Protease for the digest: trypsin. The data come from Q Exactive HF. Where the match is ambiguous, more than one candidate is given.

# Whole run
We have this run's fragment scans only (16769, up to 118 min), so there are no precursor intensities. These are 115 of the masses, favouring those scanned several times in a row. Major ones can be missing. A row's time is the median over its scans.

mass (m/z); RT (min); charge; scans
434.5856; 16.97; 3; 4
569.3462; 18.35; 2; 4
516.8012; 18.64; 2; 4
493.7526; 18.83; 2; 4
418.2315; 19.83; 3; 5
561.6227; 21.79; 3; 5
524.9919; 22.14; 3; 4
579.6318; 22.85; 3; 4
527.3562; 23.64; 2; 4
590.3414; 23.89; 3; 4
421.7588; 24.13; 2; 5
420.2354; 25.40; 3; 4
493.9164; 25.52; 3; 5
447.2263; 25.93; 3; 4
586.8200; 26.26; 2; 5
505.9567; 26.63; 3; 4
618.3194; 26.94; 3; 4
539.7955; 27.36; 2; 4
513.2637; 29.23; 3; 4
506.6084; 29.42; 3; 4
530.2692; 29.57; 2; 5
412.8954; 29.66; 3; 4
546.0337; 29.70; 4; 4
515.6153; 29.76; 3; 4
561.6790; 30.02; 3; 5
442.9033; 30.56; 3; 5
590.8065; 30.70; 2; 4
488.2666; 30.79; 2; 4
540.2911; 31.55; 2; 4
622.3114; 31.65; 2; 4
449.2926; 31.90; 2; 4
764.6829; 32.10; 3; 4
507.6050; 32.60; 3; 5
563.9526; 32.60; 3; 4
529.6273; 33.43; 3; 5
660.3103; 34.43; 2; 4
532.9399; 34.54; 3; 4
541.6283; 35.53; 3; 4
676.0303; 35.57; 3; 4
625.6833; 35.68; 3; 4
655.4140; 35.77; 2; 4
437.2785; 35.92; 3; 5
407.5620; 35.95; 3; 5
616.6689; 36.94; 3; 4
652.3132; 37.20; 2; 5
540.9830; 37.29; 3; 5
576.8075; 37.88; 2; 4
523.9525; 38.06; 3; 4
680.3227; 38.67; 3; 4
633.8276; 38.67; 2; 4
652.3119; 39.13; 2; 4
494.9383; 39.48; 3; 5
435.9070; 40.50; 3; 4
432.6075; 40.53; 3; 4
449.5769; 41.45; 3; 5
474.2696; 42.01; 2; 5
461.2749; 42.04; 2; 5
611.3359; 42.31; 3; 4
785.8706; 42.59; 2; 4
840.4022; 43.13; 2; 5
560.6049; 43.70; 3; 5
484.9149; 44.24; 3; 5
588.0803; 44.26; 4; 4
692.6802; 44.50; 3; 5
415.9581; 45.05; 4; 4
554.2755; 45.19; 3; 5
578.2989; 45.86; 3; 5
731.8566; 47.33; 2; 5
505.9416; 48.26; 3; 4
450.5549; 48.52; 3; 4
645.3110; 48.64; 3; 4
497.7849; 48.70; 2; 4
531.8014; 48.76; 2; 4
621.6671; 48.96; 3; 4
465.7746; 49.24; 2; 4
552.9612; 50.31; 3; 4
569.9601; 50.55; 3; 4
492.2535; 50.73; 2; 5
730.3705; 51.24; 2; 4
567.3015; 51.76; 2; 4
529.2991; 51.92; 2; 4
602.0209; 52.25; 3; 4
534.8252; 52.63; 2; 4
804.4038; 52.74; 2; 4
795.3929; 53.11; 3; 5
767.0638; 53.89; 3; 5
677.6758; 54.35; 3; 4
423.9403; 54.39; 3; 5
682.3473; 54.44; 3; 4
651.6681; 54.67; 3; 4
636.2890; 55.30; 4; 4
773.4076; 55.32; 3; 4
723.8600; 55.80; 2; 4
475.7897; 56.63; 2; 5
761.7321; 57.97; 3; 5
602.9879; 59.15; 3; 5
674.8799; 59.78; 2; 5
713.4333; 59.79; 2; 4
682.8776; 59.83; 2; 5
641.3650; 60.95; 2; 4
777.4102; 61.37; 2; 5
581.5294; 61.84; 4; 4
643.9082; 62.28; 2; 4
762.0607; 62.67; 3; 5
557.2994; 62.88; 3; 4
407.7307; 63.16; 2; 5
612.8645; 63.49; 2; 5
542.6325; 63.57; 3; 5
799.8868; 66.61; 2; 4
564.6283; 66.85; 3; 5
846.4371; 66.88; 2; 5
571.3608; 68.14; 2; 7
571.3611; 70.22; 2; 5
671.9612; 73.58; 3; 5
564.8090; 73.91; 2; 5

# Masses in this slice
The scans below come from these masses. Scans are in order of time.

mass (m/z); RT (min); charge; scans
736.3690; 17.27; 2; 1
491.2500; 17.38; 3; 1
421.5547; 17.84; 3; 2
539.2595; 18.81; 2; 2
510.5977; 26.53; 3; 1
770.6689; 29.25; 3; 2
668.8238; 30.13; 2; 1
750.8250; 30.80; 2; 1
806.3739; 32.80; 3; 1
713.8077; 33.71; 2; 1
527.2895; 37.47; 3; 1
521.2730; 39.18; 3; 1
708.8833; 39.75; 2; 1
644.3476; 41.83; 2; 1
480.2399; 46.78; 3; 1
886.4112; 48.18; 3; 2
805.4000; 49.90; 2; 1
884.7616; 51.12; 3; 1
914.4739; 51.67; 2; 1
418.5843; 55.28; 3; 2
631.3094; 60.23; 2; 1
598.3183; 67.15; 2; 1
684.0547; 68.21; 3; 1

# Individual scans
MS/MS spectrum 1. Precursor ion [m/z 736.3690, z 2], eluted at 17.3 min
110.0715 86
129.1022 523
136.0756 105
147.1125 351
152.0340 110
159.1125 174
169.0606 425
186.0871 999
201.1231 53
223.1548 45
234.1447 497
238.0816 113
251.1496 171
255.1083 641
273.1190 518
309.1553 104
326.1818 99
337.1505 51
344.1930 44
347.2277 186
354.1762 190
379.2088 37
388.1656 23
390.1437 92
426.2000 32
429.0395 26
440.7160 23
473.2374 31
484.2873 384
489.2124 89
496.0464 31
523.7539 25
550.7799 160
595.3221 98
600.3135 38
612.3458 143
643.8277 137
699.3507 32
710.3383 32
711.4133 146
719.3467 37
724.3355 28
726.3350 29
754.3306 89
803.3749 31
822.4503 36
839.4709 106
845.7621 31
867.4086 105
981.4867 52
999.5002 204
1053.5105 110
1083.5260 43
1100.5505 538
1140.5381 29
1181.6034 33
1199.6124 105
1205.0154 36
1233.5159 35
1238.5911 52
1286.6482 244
Fragment ions:
ion	m/z
y1	147.11
y2	234.14
y3	347.23
y4	484.29
y5	612.35
y6	711.41
y7	839.47
y8	999.50
y9	1100.55
y9^2	550.78
y10	1199.61
y10^2	600.31
y11	1286.65
y11^2	643.83
b2	186.09
b3	273.12
b5	473.24
b11	1238.59
y1-H2O	129.10
y5-NH3	595.32
y7-NH3	822.45
y8-H2O	981.49
y9-NH3	1083.53
y10-H2O	1181.60
y12-NH3^2	699.35
b2-NH3	169.06
b3-H2O	255.11
b4-H2O	354.18
internal VT	201.12
internal HL-CO	223.15
internal HL	251.15
internal QHL	379.21
internal C(+57.02)QV	388.17
internal TC(+57.02)Q	390.14
internal VTC(+57.02)Q	489.21
imm. H	110.07
Sequences that fit:
1. GQSVTC(+57.02)QVQHLSK | 99%

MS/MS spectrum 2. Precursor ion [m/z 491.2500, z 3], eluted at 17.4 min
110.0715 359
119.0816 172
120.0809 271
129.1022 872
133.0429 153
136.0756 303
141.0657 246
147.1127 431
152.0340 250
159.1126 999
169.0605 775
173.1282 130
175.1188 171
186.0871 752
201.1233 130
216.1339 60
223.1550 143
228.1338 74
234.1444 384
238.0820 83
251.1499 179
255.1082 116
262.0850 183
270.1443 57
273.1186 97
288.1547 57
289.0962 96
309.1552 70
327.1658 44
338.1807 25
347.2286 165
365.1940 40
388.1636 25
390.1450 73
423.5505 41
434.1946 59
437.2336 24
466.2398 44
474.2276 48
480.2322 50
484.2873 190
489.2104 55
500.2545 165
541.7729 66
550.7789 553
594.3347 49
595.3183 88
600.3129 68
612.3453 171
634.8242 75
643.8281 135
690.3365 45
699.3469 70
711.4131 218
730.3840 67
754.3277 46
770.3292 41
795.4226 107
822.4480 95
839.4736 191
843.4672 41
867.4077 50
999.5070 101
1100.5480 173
Same neutral mass as scan 1, in a different charge state and at about the same time. Recurring here: scan 1's y5, y6, y7, y8, y9, y9^2, y10^2 and y11^2.
Fragment ions:
ion	m/z
y1	147.11
y2	234.14
y3	347.23
y4	484.29
y5	612.35
y6	711.41
y7	839.47
y8	999.51
y8^2	500.25
y9	1100.55
y9^2	550.78
y10^2	600.31
y11^2	643.83
b2	186.09
b3	273.12
y1-H2O	129.10
y2-H2O	216.13
y5-H2O	594.33
y5-NH3	595.32
y7-NH3	822.45
y9-H2O^2	541.77
y11-H2O^2	634.82
y12-NH3^2	699.35
b2-NH3	169.06
b3-H2O	255.11
internal VT-CO	173.13
internal VT	201.12
internal HL-CO	223.16
internal QV	228.13
internal HL	251.15
internal TC(+57.02)	262.09
internal SVT-H2O	270.14
internal SVT	288.15
internal C(+57.02)Q	289.10
internal HLS	338.18
internal VQH	365.19
internal C(+57.02)QV	388.16
internal TC(+57.02)Q	390.15
internal QHLS	466.24
internal VTC(+57.02)Q	489.21
imm. H	110.07
imm. C(cam)	133.04
Sequences that fit:
1. GQSVTC(+57.02)QVQHLSK | 99%

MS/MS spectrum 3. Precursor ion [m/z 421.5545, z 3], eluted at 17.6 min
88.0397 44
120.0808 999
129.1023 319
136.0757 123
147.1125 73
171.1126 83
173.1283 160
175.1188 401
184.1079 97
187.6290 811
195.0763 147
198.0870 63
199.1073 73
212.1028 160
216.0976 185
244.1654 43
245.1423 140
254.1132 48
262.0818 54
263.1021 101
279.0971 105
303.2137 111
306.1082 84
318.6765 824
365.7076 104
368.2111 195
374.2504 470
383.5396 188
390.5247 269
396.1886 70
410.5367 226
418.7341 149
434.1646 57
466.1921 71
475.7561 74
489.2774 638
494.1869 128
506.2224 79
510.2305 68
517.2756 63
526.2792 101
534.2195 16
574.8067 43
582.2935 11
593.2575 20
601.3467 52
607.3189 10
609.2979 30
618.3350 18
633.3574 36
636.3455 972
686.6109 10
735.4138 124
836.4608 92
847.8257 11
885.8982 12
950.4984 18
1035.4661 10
Fragment ions:
ion	m/z
y1	175.12
y2	303.21
y3	374.25
y3^2	187.63
y4	489.28
y4^2	245.14
y5	636.35
y5^2	318.68
y6	735.41
y6^2	368.21
y7	836.46
y7^2	418.73
y8	950.50
y8^2	475.76
y9^2	526.28
y10^2	574.81
y10^3	383.54
b2	212.10
y5-H2O	618.34
y9-H2O^2	517.28
b2-NH3	195.08
b5-H2O	510.23
b6-H2O	609.30
a2	184.11
internal PT-CO	171.11
internal TN-H2O	198.09
internal PT	199.11
internal TN	216.10
internal FD	263.10
imm. D	88.04
imm. F	120.08
Sequences that fit:
1. NPTNTVFDAKR | 99%

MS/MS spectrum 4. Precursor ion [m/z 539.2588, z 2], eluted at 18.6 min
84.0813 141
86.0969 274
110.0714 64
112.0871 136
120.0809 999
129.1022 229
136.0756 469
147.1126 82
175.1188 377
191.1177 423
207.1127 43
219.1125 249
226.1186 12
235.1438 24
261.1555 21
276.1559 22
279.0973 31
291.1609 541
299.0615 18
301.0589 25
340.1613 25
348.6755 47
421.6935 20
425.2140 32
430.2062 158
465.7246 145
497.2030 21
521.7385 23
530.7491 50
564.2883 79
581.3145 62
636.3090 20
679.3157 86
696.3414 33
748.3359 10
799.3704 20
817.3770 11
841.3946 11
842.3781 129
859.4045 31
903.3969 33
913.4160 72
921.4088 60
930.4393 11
Fragment ions:
ion	m/z
y1	175.12
y4	581.31
y4^2	291.16
y5	696.34
y5^2	348.68
y6	859.40
y6^2	430.21
y7	930.44
y7^2	465.72
b2	219.11
b4	497.20
b7	903.40
y4-NH3	564.29
y5-NH3	679.32
y5-NH3^2	340.16
y6-H2O	841.39
y6-NH3	842.38
y6-NH3^2	421.69
y7-NH3	913.42
a2	191.12
precursor-NH3^2	530.75
internal YD	279.10
imm. R-NH3	112.09
imm. F	120.08
imm. Y	136.08
Sequences that fit:
1. FAYDSYRR | 80%

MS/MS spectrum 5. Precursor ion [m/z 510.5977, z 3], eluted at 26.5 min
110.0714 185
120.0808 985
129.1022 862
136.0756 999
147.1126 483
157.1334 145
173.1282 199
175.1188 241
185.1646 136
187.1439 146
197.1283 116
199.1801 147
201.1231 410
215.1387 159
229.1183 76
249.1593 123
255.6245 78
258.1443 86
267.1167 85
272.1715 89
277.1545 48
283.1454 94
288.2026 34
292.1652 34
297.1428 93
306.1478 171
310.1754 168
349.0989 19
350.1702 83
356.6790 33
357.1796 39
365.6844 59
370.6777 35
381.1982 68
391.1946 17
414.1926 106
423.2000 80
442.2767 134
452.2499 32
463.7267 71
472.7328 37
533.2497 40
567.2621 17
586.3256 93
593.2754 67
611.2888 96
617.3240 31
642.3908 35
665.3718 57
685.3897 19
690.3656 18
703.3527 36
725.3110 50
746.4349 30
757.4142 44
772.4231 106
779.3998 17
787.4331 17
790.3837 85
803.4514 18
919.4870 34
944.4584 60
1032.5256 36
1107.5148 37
Fragment ions:
ion	m/z
y1	147.11
y4	586.33
y5	685.39
y7	919.49
b5	611.29
b5^2	306.15
b7^2	423.20
b8	944.46
b8^2	472.73
b9	1107.51
y1-H2O	129.10
b5-H2O	593.28
b5-H2O^2	297.14
b7-H2O^2	414.19
b8-H2O^2	463.73
imm. H	110.07
imm. Y	136.08
Sequences that fit:
1. HLSWSAYVYYLK | 80%
2. HLSWSAYVYLYK | 10%
Two adjacent residues could be the other way round.

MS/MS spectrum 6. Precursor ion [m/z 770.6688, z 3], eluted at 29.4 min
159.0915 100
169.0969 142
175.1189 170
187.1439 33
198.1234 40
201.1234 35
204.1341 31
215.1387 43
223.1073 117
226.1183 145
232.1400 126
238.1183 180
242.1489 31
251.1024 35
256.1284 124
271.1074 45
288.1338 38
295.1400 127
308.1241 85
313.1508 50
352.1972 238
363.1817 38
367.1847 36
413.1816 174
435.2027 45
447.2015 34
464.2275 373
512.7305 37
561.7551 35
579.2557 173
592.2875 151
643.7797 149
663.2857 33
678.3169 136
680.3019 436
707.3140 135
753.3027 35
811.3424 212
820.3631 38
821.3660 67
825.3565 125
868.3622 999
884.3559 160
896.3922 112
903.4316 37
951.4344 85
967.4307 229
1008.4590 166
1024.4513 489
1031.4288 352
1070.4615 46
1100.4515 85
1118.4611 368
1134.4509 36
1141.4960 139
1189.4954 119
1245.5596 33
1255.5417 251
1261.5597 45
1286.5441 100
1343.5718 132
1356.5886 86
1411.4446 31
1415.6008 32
Fragment ions:
ion	m/z
y1	175.12
y2	232.14
y3	363.18
y4	464.23
y5	579.26
y6	680.30
y7	811.34
y8	868.36
y9	1031.43
y10	1118.46
y11	1189.50
y12	1286.54
y12^2	643.78
y13	1343.57
b2	215.14
b3	352.20
b6	678.32
b7	825.36
b7^2	413.18
b8	896.39
b9	967.43
b10	1024.45
b10^2	512.73
y4-NH3	447.20
y10-H2O	1100.45
b9-CH4SO	903.43
b13-H2O	1261.56
a2	187.14
internal PA	169.10
internal SY-CO	223.11
internal AGP	226.12
internal PAS-H2O	238.12
internal SY	251.10
internal PAS	256.13
internal SYG	308.12
internal GPAS	313.15
Sequences that fit:
1. TLHPDNM(+15.99)AAGPASYGMTDTMGR | 99%

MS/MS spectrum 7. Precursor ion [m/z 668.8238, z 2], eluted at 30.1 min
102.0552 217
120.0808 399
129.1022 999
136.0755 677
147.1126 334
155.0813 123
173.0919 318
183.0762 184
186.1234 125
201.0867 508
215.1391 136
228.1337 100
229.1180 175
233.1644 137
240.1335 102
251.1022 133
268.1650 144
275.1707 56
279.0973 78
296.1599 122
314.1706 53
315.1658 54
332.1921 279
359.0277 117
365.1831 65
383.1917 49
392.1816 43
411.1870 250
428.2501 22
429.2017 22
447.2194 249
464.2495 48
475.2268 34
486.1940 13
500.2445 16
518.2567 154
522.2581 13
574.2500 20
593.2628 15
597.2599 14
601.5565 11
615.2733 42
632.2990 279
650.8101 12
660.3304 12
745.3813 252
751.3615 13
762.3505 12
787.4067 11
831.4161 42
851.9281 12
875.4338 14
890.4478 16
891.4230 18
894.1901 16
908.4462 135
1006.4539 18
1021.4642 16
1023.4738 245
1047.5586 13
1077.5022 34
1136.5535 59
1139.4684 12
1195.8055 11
Fragment ions:
ion	m/z
y1	147.11
y2	275.17
y3	332.19
y4	447.22
y5	518.26
y6	632.30
y7	745.38
y8	908.45
y9	1023.47
y10	1136.55
b2	201.09
b3	314.17
b4	429.20
y1-H2O	129.10
y3-NH3	315.17
y6-NH3	615.27
y8-NH3	891.42
y9-NH3	1006.45
b2-H2O	183.08
b3-H2O	296.16
b4-H2O	411.19
b5-H2O	574.25
a1	102.06
a2	173.09
internal LN	228.13
internal ID	229.12
internal DY-CO	251.10
internal DY	279.10
internal IDY	392.18
imm. Y	136.08
Sequences that fit:
1. EAIDYLNAN(+0.98)GQK | 99%

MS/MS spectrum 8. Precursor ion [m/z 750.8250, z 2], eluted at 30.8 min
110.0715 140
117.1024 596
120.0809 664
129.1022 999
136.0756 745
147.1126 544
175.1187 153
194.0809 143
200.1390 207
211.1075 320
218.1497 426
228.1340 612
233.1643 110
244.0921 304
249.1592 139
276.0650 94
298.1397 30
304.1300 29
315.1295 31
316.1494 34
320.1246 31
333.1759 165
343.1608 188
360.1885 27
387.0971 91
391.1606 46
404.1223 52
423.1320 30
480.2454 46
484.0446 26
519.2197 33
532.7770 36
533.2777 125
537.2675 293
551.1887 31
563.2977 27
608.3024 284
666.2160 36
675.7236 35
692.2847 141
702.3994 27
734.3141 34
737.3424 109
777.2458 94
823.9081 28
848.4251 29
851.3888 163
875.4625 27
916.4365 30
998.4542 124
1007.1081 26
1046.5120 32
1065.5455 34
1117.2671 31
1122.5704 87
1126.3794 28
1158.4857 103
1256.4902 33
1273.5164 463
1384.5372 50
Fragment ions:
ion	m/z
y1	147.11
y2	218.15
y3	333.18
y4	480.25
y5	537.27
y6	608.30
y7	737.34
y8	851.39
y9	998.45
y10	1158.49
y11	1273.52
b2	228.13
b3	343.16
y1-H2O	129.10
y3-NH3	316.15
y11-NH3	1256.49
y12-NH3	1384.54
y12-H2O^2	692.28
b2-NH3	211.11
a2	200.14
internal QD	244.09
internal DC(+57.02)	276.07
internal NEA	315.13
internal GFD	320.12
internal FNE	391.16
internal QDC(+57.02)	404.12
internal DC(+57.02)F	423.13
internal QDC(+57.02)F	551.19
imm. F	120.08
Sequences that fit:
1. VQDC(+57.02)FNEAGFDAK | 99%

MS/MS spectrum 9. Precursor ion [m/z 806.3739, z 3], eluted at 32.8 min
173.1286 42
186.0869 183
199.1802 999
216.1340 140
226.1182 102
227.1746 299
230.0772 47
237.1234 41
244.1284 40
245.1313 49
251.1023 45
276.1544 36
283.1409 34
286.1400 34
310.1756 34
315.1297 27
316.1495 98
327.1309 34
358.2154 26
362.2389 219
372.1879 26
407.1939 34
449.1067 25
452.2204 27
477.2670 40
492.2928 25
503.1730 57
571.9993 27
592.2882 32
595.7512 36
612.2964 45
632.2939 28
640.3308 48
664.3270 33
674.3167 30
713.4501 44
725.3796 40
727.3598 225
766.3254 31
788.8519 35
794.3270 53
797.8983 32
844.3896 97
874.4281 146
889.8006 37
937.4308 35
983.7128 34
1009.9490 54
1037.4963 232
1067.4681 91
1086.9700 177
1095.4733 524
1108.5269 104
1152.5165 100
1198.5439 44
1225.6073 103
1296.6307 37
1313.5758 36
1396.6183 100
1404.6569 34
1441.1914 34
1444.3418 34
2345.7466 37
Fragment ions:
ion	m/z
y3	362.24
y4	477.27
y5	640.33
y6	727.36
y7	874.43
y8	1037.50
y9	1108.53
y11	1396.62
y13^2	844.39
y18^2	1095.47
b2	227.17
y18-NH3^2	1086.97
a2	199.18
internal SK	216.13
internal DN	230.08
internal DK	244.13
internal SY	251.10
internal IGD	286.14
internal DKY	407.19
Sequences that fit:
1. IIGDNTDKYC(+57.02)QAYFSYDSKK picked at isotope +1 | 55%
2. IIGDN(+0.98)TDKYC(+57.02)QAYFSYDSKK | 30%
A deamidated peptide is hard to tell from a heavier isotope of the unmodified one.

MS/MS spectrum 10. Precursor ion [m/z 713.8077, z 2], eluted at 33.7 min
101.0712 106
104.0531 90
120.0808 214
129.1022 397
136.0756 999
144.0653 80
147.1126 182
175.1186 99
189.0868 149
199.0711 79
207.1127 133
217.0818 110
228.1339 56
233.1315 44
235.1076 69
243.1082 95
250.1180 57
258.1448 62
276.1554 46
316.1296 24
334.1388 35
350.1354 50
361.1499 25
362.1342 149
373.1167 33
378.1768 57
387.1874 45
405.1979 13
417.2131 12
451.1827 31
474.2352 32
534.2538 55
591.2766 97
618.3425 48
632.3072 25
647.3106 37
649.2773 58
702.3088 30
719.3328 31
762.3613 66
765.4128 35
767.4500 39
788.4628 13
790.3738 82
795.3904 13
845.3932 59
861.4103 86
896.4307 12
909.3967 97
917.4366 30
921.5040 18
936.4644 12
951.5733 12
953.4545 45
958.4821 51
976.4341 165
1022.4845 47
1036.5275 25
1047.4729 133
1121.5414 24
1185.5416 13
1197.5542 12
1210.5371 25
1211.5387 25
Fragment ions:
ion	m/z
y1	147.11
y2	276.16
y3	405.20
y4	591.28
y8	976.43
y9	1047.47
y10	1210.54
b2	217.08
b4	451.18
y1-H2O	129.10
y2-H2O	258.14
y3-H2O	387.19
y5-H2O	702.31
b2-H2O	199.07
b3-H2O	362.13
a2	189.09
internal YA-CO	207.11
internal YA	235.11
internal EW	316.13
imm. Y	136.08
y10 M+1	1211.54
Sequences that fit:
1. DTYANAAEWEEK | 99%

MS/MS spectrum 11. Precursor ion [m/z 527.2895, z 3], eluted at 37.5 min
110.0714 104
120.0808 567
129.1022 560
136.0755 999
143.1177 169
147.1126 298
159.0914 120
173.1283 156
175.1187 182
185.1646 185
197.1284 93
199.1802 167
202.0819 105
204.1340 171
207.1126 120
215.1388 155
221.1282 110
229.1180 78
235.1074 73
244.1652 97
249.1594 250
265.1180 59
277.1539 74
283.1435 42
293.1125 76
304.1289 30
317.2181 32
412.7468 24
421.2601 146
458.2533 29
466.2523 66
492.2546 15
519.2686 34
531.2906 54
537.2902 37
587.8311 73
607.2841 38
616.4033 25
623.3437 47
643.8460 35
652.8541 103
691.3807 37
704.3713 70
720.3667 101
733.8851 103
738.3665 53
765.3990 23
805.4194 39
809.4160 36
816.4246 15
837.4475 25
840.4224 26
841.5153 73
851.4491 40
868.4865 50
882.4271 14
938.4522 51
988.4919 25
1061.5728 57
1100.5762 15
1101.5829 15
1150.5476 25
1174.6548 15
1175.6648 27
Fragment ions:
ion	m/z
y1	147.11
y2	204.13
y3	317.22
y9	1061.57
y9^2	531.29
y10	1174.65
y10^2	587.83
y12^2	733.89
b2	277.15
y1-H2O	129.10
y11-NH3^2	643.85
a2	249.16
internal YE-CO	265.12
internal YE	293.11
imm. F	120.08
imm. Y	136.08
Sequences that fit:
1. IYEISQRPEFLGK | 99%

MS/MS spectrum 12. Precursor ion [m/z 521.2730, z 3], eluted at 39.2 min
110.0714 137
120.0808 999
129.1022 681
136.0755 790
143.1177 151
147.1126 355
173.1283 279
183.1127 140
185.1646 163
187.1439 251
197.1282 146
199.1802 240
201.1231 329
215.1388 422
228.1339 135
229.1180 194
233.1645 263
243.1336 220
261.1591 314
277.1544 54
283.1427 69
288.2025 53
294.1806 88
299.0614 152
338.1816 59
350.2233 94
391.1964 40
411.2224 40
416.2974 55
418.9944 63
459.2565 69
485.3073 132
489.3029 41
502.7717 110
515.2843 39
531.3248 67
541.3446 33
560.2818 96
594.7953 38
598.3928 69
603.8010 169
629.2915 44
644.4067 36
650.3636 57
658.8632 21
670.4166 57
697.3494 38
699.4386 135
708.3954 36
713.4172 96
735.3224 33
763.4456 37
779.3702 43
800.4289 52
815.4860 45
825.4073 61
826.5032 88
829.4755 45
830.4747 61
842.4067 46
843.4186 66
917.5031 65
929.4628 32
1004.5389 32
Fragment ions: no assignments
Sequences that fit: no peptide assigned

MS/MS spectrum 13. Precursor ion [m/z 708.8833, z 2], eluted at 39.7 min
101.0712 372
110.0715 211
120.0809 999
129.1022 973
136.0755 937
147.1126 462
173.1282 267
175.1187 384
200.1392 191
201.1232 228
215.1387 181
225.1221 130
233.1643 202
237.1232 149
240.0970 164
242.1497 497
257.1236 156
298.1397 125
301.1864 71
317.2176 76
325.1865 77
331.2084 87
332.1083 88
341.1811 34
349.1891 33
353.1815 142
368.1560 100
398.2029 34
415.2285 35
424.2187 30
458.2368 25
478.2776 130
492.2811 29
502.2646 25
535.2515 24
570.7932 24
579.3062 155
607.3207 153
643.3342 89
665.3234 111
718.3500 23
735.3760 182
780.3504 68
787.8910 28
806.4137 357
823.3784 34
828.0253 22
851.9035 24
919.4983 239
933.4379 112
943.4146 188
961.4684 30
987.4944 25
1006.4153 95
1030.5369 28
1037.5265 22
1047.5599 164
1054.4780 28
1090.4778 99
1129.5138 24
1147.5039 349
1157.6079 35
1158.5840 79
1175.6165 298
Fragment ions:
ion	m/z
y1	175.12
y3	331.21
y4	478.28
y5	607.32
y6	735.38
y7	806.41
y8	919.50
y9	1047.56
y10	1175.62
b2	242.15
y6-NH3	718.35
y9-NH3	1030.54
y10-H2O	1157.61
y10-NH3	1158.58
y10-H2O^2	579.31
y11-H2O^2	643.33
b2-NH3	225.12
b3-NH3	353.18
imm. Q	101.07
imm. F	120.08
Sequences that fit:
1. LQQQLAQEFGVR | 99%

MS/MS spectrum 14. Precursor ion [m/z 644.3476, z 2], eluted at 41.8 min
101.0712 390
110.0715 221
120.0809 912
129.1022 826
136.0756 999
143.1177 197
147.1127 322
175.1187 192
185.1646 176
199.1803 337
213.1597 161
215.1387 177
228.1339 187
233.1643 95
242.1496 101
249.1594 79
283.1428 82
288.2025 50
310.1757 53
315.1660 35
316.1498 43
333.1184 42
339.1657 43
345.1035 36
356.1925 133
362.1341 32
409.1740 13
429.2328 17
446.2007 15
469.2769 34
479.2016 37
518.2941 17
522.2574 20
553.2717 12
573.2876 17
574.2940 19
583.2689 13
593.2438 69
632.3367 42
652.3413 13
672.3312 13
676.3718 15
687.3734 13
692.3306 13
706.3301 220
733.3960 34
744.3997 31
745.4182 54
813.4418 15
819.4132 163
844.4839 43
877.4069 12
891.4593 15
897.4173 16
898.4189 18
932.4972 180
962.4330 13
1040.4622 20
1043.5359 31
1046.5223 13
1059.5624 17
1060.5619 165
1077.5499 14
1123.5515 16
Fragment ions:
ion	m/z
y1	175.12
y4	479.20
y5	593.24
y6	706.33
y7	819.41
y8	932.50
y9	1060.56
b2	228.13
b3	356.19
b4	469.28
y9-NH3	1043.54
b3-NH3	339.17
imm. Q	101.07
Sequences that fit:
1. NLQLILNSC(+57.02)GR | 99%

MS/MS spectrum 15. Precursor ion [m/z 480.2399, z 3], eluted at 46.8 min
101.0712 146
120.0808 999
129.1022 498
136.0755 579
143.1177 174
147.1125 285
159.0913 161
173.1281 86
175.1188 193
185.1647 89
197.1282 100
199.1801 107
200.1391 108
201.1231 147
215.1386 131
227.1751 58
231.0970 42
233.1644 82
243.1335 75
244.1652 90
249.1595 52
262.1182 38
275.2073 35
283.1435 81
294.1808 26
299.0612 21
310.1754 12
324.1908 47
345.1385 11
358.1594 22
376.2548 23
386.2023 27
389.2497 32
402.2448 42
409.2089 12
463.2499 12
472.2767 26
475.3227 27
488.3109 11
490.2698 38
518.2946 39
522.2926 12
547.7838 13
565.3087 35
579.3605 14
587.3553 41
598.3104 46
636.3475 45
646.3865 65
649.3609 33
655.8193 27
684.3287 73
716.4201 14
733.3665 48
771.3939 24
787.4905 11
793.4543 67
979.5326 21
Fragment ions:
ion	m/z
y1	175.12
y3	389.25
y4	518.29
y5	646.39
y6	793.45
y7	979.53
y7^2	490.27
y8^2	547.78
y9^2	598.31
y10^2	655.82
y11^2	684.33
b4	345.14
a2	101.07
internal KEIT	472.28
imm. F	120.08
imm. W	159.09
Sequences that fit:
1. AGDTDWFKEITR | 90%

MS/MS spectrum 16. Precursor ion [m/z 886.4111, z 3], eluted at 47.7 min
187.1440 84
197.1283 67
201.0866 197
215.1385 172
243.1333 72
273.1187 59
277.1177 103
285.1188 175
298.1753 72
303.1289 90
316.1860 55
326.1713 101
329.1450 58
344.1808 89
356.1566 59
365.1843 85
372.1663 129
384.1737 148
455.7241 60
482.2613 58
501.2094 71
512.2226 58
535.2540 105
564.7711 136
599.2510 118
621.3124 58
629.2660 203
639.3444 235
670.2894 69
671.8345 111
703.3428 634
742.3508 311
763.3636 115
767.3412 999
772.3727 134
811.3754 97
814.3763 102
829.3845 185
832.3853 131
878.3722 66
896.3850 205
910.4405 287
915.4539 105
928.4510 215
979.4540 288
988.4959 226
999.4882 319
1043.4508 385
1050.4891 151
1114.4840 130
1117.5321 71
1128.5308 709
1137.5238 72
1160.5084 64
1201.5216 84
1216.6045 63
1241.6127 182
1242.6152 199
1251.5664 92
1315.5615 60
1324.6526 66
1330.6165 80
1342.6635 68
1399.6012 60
Fragment ions:
ion	m/z
y3	365.18
y6	670.29
y7	767.34
y7^2	384.17
y8	896.39
y9	1043.45
y10	1114.48
y11	1201.52
y12	1315.56
b3	372.17
b4	501.21
b5	629.27
b6	742.35
b7	829.38
b8	928.45
b9	999.49
b10	1128.53
b10^2	564.77
b11	1241.61
b11^2	621.31
b12	1342.66
b12^2	671.83
b14^2	772.37
y7-CH4SO	703.34
y8-CH4SO	832.39
y8-H2O	878.37
y9-CH4SO	979.45
y10-CH4SO	1050.49
y11-CH4SO	1137.52
y12-CH4SO	1251.57
b7-H2O	811.38
b8-H2O	910.44
b8-H2O^2	455.72
b12-H2O	1324.65
b14-H2O^2	763.36
internal IT-CO	187.14
internal IT-H2O	197.13
internal AE	201.09
internal IT	215.14
internal EI	243.13
internal NSA	273.12
internal FE	277.12
internal TNS-H2O	285.12
internal TNS	303.13
internal EIT-H2O	326.17
internal EIT	344.18
b11 M+1	1242.62
Sequences that fit:
1. AYHEQLSVAEITNSAFEPSSMM(+15.99)AK | 95%
2. AYHEQLSVAEITNSAFEPSSM(+15.99)MAK | 5%
The peaks do not settle the modification site.

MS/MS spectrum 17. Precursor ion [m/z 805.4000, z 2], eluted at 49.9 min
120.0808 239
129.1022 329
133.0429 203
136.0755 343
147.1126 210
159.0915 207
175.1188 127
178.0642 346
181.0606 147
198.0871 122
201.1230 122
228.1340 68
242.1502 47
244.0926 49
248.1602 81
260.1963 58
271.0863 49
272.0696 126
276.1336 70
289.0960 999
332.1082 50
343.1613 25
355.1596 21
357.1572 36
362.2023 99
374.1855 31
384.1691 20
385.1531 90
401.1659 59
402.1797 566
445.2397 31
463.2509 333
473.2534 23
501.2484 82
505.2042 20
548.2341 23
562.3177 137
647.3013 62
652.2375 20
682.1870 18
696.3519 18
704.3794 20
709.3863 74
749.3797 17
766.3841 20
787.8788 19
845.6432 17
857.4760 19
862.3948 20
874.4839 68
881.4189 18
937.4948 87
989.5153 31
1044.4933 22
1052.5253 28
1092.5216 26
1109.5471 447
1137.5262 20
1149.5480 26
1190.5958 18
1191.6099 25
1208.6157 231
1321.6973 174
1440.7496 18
Fragment ions:
ion	m/z
y1	147.11
y2	248.16
y3	362.20
y4	463.25
y5	562.32
y6	709.39
y8	937.49
y9	1052.53
y10	1109.55
y11	1208.62
y12	1321.70
b2	289.10
b3	402.18
b4	501.25
y1-H2O	129.10
y4-H2O	445.24
y10-NH3	1092.52
y11-H2O	1190.60
b2-H2O	271.09
b2-NH3	272.07
b3-H2O	384.17
b3-NH3	385.15
a1	133.04
a3	374.19
a4	473.25
internal VT	201.12
internal QL	242.15
internal GDDL	401.17
imm. F	120.08
Sequences that fit:
1. C(+57.02)QLVGDDLFVTNTK | 99%

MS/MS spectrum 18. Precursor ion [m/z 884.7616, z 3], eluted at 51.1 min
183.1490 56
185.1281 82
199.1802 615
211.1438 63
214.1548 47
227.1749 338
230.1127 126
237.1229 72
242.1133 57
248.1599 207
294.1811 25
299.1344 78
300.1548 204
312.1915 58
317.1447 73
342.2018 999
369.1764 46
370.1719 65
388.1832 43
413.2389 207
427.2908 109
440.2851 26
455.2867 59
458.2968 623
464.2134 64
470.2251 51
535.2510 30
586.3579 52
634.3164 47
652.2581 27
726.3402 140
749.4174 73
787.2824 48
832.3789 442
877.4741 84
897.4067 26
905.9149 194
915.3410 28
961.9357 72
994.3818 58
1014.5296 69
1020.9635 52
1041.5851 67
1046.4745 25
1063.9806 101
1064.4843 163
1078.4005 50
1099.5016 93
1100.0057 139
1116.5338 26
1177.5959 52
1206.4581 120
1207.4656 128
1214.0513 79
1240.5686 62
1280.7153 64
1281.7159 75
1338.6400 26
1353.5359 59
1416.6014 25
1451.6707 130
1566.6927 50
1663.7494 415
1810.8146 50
Fragment ions:
ion	m/z
y2	248.16
y4	458.30
y5	586.36
y6	749.42
y7	877.47
y8	1014.53
y9	1177.60
y12	1451.67
y12^2	726.34
y13	1566.69
y14	1663.75
y14^2	832.38
y15	1810.81
y15^2	905.91
y18^2	1063.98
y19^2	1099.50
b2	227.17
b3	342.20
b4	455.29
y4-H2O	440.29
y15-NH3^2	897.41
a2	199.18
a4	427.29
internal PL-CO	183.15
internal IA	185.13
internal PL	211.14
internal TQ	230.11
internal PLT-H2O	294.18
internal STQ-H2O	299.13
internal DIA	300.15
internal PLT	312.19
internal STQ	317.14
internal ASTQ	388.18
internal IDIA	413.24
internal STQF	464.21
y18^2 M+1	1064.48
y19^2 M+1	1100.01
Sequences that fit:
1. IIDIASTQFPDGGC(+57.02)YHQYQPLTK | 99%

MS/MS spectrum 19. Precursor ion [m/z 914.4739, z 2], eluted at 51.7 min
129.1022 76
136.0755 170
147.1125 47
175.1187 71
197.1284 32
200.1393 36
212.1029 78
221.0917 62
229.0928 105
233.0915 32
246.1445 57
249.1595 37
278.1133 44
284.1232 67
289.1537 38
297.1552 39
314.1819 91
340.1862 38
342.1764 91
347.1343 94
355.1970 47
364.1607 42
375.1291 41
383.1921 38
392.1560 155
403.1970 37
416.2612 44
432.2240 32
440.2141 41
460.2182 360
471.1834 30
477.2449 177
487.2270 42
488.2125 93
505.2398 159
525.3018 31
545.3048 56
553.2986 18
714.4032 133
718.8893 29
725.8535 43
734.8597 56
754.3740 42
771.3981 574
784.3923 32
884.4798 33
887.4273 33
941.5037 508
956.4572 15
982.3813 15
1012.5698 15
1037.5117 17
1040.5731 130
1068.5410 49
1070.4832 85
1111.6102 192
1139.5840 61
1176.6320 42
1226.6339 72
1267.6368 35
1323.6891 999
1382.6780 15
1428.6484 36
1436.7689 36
Fragment ions:
ion	m/z
y1	175.12
y3	416.26
y4	545.30
y6	771.40
y7	884.48
y8	941.50
y9	1040.57
y10	1111.61
y11	1226.63
y12	1323.69
y13	1436.77
y13^2	718.89
b2	221.09
b3	278.11
b4	392.16
b5	505.24
b9	887.43
y6-NH3	754.37
b4-NH3	375.13
b5-H2O	487.23
b5-NH3	488.21
a4	364.16
a5	477.24
internal GGN	229.09
internal PDA	284.12
internal IPE	340.19
internal GGNL	342.18
internal PDAV	383.19
internal NLPD	440.21
internal PDAVGI	553.30
imm. Y	136.08
Sequences that fit:
1. YGGNLPDAVGIPEEQLR | 90%

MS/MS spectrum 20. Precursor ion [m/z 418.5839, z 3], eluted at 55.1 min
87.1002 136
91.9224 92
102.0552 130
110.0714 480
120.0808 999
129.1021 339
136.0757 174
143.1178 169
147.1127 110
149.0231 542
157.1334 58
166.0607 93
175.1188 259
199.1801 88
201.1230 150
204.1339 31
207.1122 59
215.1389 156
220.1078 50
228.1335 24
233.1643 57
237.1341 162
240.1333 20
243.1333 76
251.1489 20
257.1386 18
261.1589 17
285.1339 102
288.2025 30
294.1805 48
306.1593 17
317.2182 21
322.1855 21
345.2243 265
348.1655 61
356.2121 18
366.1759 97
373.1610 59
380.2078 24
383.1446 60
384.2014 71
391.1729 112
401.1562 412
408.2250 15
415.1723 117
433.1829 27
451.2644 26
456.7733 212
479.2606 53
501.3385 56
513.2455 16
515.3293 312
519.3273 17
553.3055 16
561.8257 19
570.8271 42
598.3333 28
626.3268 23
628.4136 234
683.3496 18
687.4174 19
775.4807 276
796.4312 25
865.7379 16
Fragment ions:
ion	m/z
y1	175.12
y2	288.20
y3	345.22
y5	515.33
y6	628.41
y7	775.48
y8^2	456.77
y10^2	570.83
b2	243.13
b4	479.26
b4^2	240.13
b5	626.33
b7	796.43
y10-H2O^2	561.83
a2	215.14
a4	451.26
a5	598.33
internal GIG	228.13
internal FL-CO	233.16
internal VH	237.13
internal HF-CO	257.14
internal FL	261.16
internal HF	285.13
internal EVH-H2O	348.17
internal EVH	366.18
internal VHF	384.20
internal EVHF	513.25
imm. E	102.06
imm. H	110.07
imm. F	120.08
Sequences that fit:
1. LEVHFLGIGIR | 99%

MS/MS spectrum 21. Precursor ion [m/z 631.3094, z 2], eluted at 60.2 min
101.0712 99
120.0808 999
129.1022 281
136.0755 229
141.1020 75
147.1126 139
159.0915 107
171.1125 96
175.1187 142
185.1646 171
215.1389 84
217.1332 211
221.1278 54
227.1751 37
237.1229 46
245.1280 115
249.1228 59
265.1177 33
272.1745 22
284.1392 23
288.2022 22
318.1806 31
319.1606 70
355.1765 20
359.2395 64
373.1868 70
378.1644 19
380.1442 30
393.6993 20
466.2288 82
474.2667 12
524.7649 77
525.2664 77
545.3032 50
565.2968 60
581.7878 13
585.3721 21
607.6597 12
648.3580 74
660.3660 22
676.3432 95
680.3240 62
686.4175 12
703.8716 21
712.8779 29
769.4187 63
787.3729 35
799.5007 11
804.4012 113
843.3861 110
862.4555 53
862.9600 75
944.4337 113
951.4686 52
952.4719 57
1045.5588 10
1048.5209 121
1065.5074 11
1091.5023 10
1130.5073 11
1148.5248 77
Fragment ions:
ion	m/z
y1	147.11
y3	319.16
y4	466.23
y5	565.30
y6	680.32
y7	843.39
y8	944.43
y9	1091.50
y10	1148.52
b2	171.11
b3	318.18
y1-H2O	129.10
y10-H2O	1130.51
internal FT-CO	221.13
internal TY-CO	237.12
internal FT	249.12
internal TY	265.12
internal YDV	378.16
internal TYD	380.14
imm. F	120.08
imm. Y	136.08
Sequences that fit:
1. LGFTYDVFGDK | 99%

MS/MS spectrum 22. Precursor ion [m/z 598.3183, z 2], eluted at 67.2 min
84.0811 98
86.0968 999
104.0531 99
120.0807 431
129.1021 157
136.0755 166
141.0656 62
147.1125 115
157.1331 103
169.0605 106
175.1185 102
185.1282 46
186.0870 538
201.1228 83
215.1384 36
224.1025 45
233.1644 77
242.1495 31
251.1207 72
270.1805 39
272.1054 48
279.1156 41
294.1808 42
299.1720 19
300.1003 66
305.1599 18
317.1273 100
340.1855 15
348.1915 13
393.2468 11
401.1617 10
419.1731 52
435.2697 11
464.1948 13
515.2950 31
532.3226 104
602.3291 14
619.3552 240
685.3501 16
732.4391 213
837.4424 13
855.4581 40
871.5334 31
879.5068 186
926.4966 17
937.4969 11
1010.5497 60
Fragment ions:
ion	m/z
y1	175.12
y3	435.27
y4	532.32
y5	619.36
y6	732.44
y7	879.51
y8	1010.55
b2	186.09
b3	317.13
b4	464.19
y2-NH3	305.16
y4-NH3	515.30
y5-NH3	602.33
b2-NH3	169.06
b3-NH3	300.10
internal LS	201.12
internal MF-CO	251.12
internal MF	279.12
internal FLS	348.19
imm. L/I	86.10
imm. M	104.05
imm. F	120.08
Sequences that fit:
1. ANMFLSPLFR | 99%

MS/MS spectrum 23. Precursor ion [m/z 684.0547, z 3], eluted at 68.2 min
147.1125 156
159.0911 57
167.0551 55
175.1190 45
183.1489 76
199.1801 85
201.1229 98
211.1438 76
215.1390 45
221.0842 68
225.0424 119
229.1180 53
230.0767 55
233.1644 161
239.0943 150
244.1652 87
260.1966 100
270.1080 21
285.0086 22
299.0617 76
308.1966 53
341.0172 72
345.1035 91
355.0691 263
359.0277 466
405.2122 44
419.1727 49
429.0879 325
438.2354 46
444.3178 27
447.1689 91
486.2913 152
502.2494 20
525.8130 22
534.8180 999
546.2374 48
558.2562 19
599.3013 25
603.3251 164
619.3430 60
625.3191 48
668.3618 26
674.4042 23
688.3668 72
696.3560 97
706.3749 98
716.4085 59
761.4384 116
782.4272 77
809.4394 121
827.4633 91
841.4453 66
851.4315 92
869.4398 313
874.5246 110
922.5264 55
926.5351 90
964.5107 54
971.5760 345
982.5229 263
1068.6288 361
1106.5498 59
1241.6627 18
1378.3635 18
Fragment ions:
ion	m/z
y1	147.11
y2	260.20
y4	444.32
y6	674.40
y7	761.44
y8	874.52
y9	971.58
y9^2	486.29
y10	1068.63
y10^2	534.82
y13^2	716.41
b3	405.21
b5	619.34
b6	706.37
b7	869.44
b8	982.52
y10-H2O^2	525.81
b6-H2O	688.37
b7-H2O	851.43
b8-H2O	964.51
a7	841.45
internal LP-CO	183.15
internal LS	201.12
internal LP	211.14
internal TL	215.14
internal LPP	308.20
internal PLSTEA	599.30
internal PPLSTE	625.32
Sequences that fit:
1. KFETLSYLPPLSTEALLK | 99%

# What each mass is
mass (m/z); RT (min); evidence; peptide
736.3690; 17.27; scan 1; GQSVTC(+57.02)QVQHLSK
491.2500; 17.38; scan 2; GQSVTC(+57.02)QVQHLSK
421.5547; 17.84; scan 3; NPTNTVFDAKR
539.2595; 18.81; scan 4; FAYDSYRR (uncertain)
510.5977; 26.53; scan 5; HLSWSAYVYYLK (uncertain)
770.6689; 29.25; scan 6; TLHPDNM(+15.99)AAGPASYGMTDTMGR
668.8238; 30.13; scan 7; EAIDYLNAN(+0.98)GQK
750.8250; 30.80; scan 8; VQDC(+57.02)FNEAGFDAK
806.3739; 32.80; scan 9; IIGDNTDKYC(+57.02)QAYFSYDSKK picked at isotope +1 (uncertain)
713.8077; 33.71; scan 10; DTYANAAEWEEK
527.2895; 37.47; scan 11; IYEISQRPEFLGK
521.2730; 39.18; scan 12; unlabelled
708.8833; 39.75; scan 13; LQQQLAQEFGVR
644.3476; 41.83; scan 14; NLQLILNSC(+57.02)GR
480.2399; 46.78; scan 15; AGDTDWFKEITR
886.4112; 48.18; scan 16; AYHEQLSVAEITNSAFEPSSMM(+15.99)AK (site uncertain)
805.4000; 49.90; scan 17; C(+57.02)QLVGDDLFVTNTK
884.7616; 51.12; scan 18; IIDIASTQFPDGGC(+57.02)YHQYQPLTK
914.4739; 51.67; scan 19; YGGNLPDAVGIPEEQLR
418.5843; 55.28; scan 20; LEVHFLGIGIR
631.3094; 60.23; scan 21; LGFTYDVFGDK
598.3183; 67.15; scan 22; ANMFLSPLFR
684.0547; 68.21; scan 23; KFETLSYLPPLSTEALLK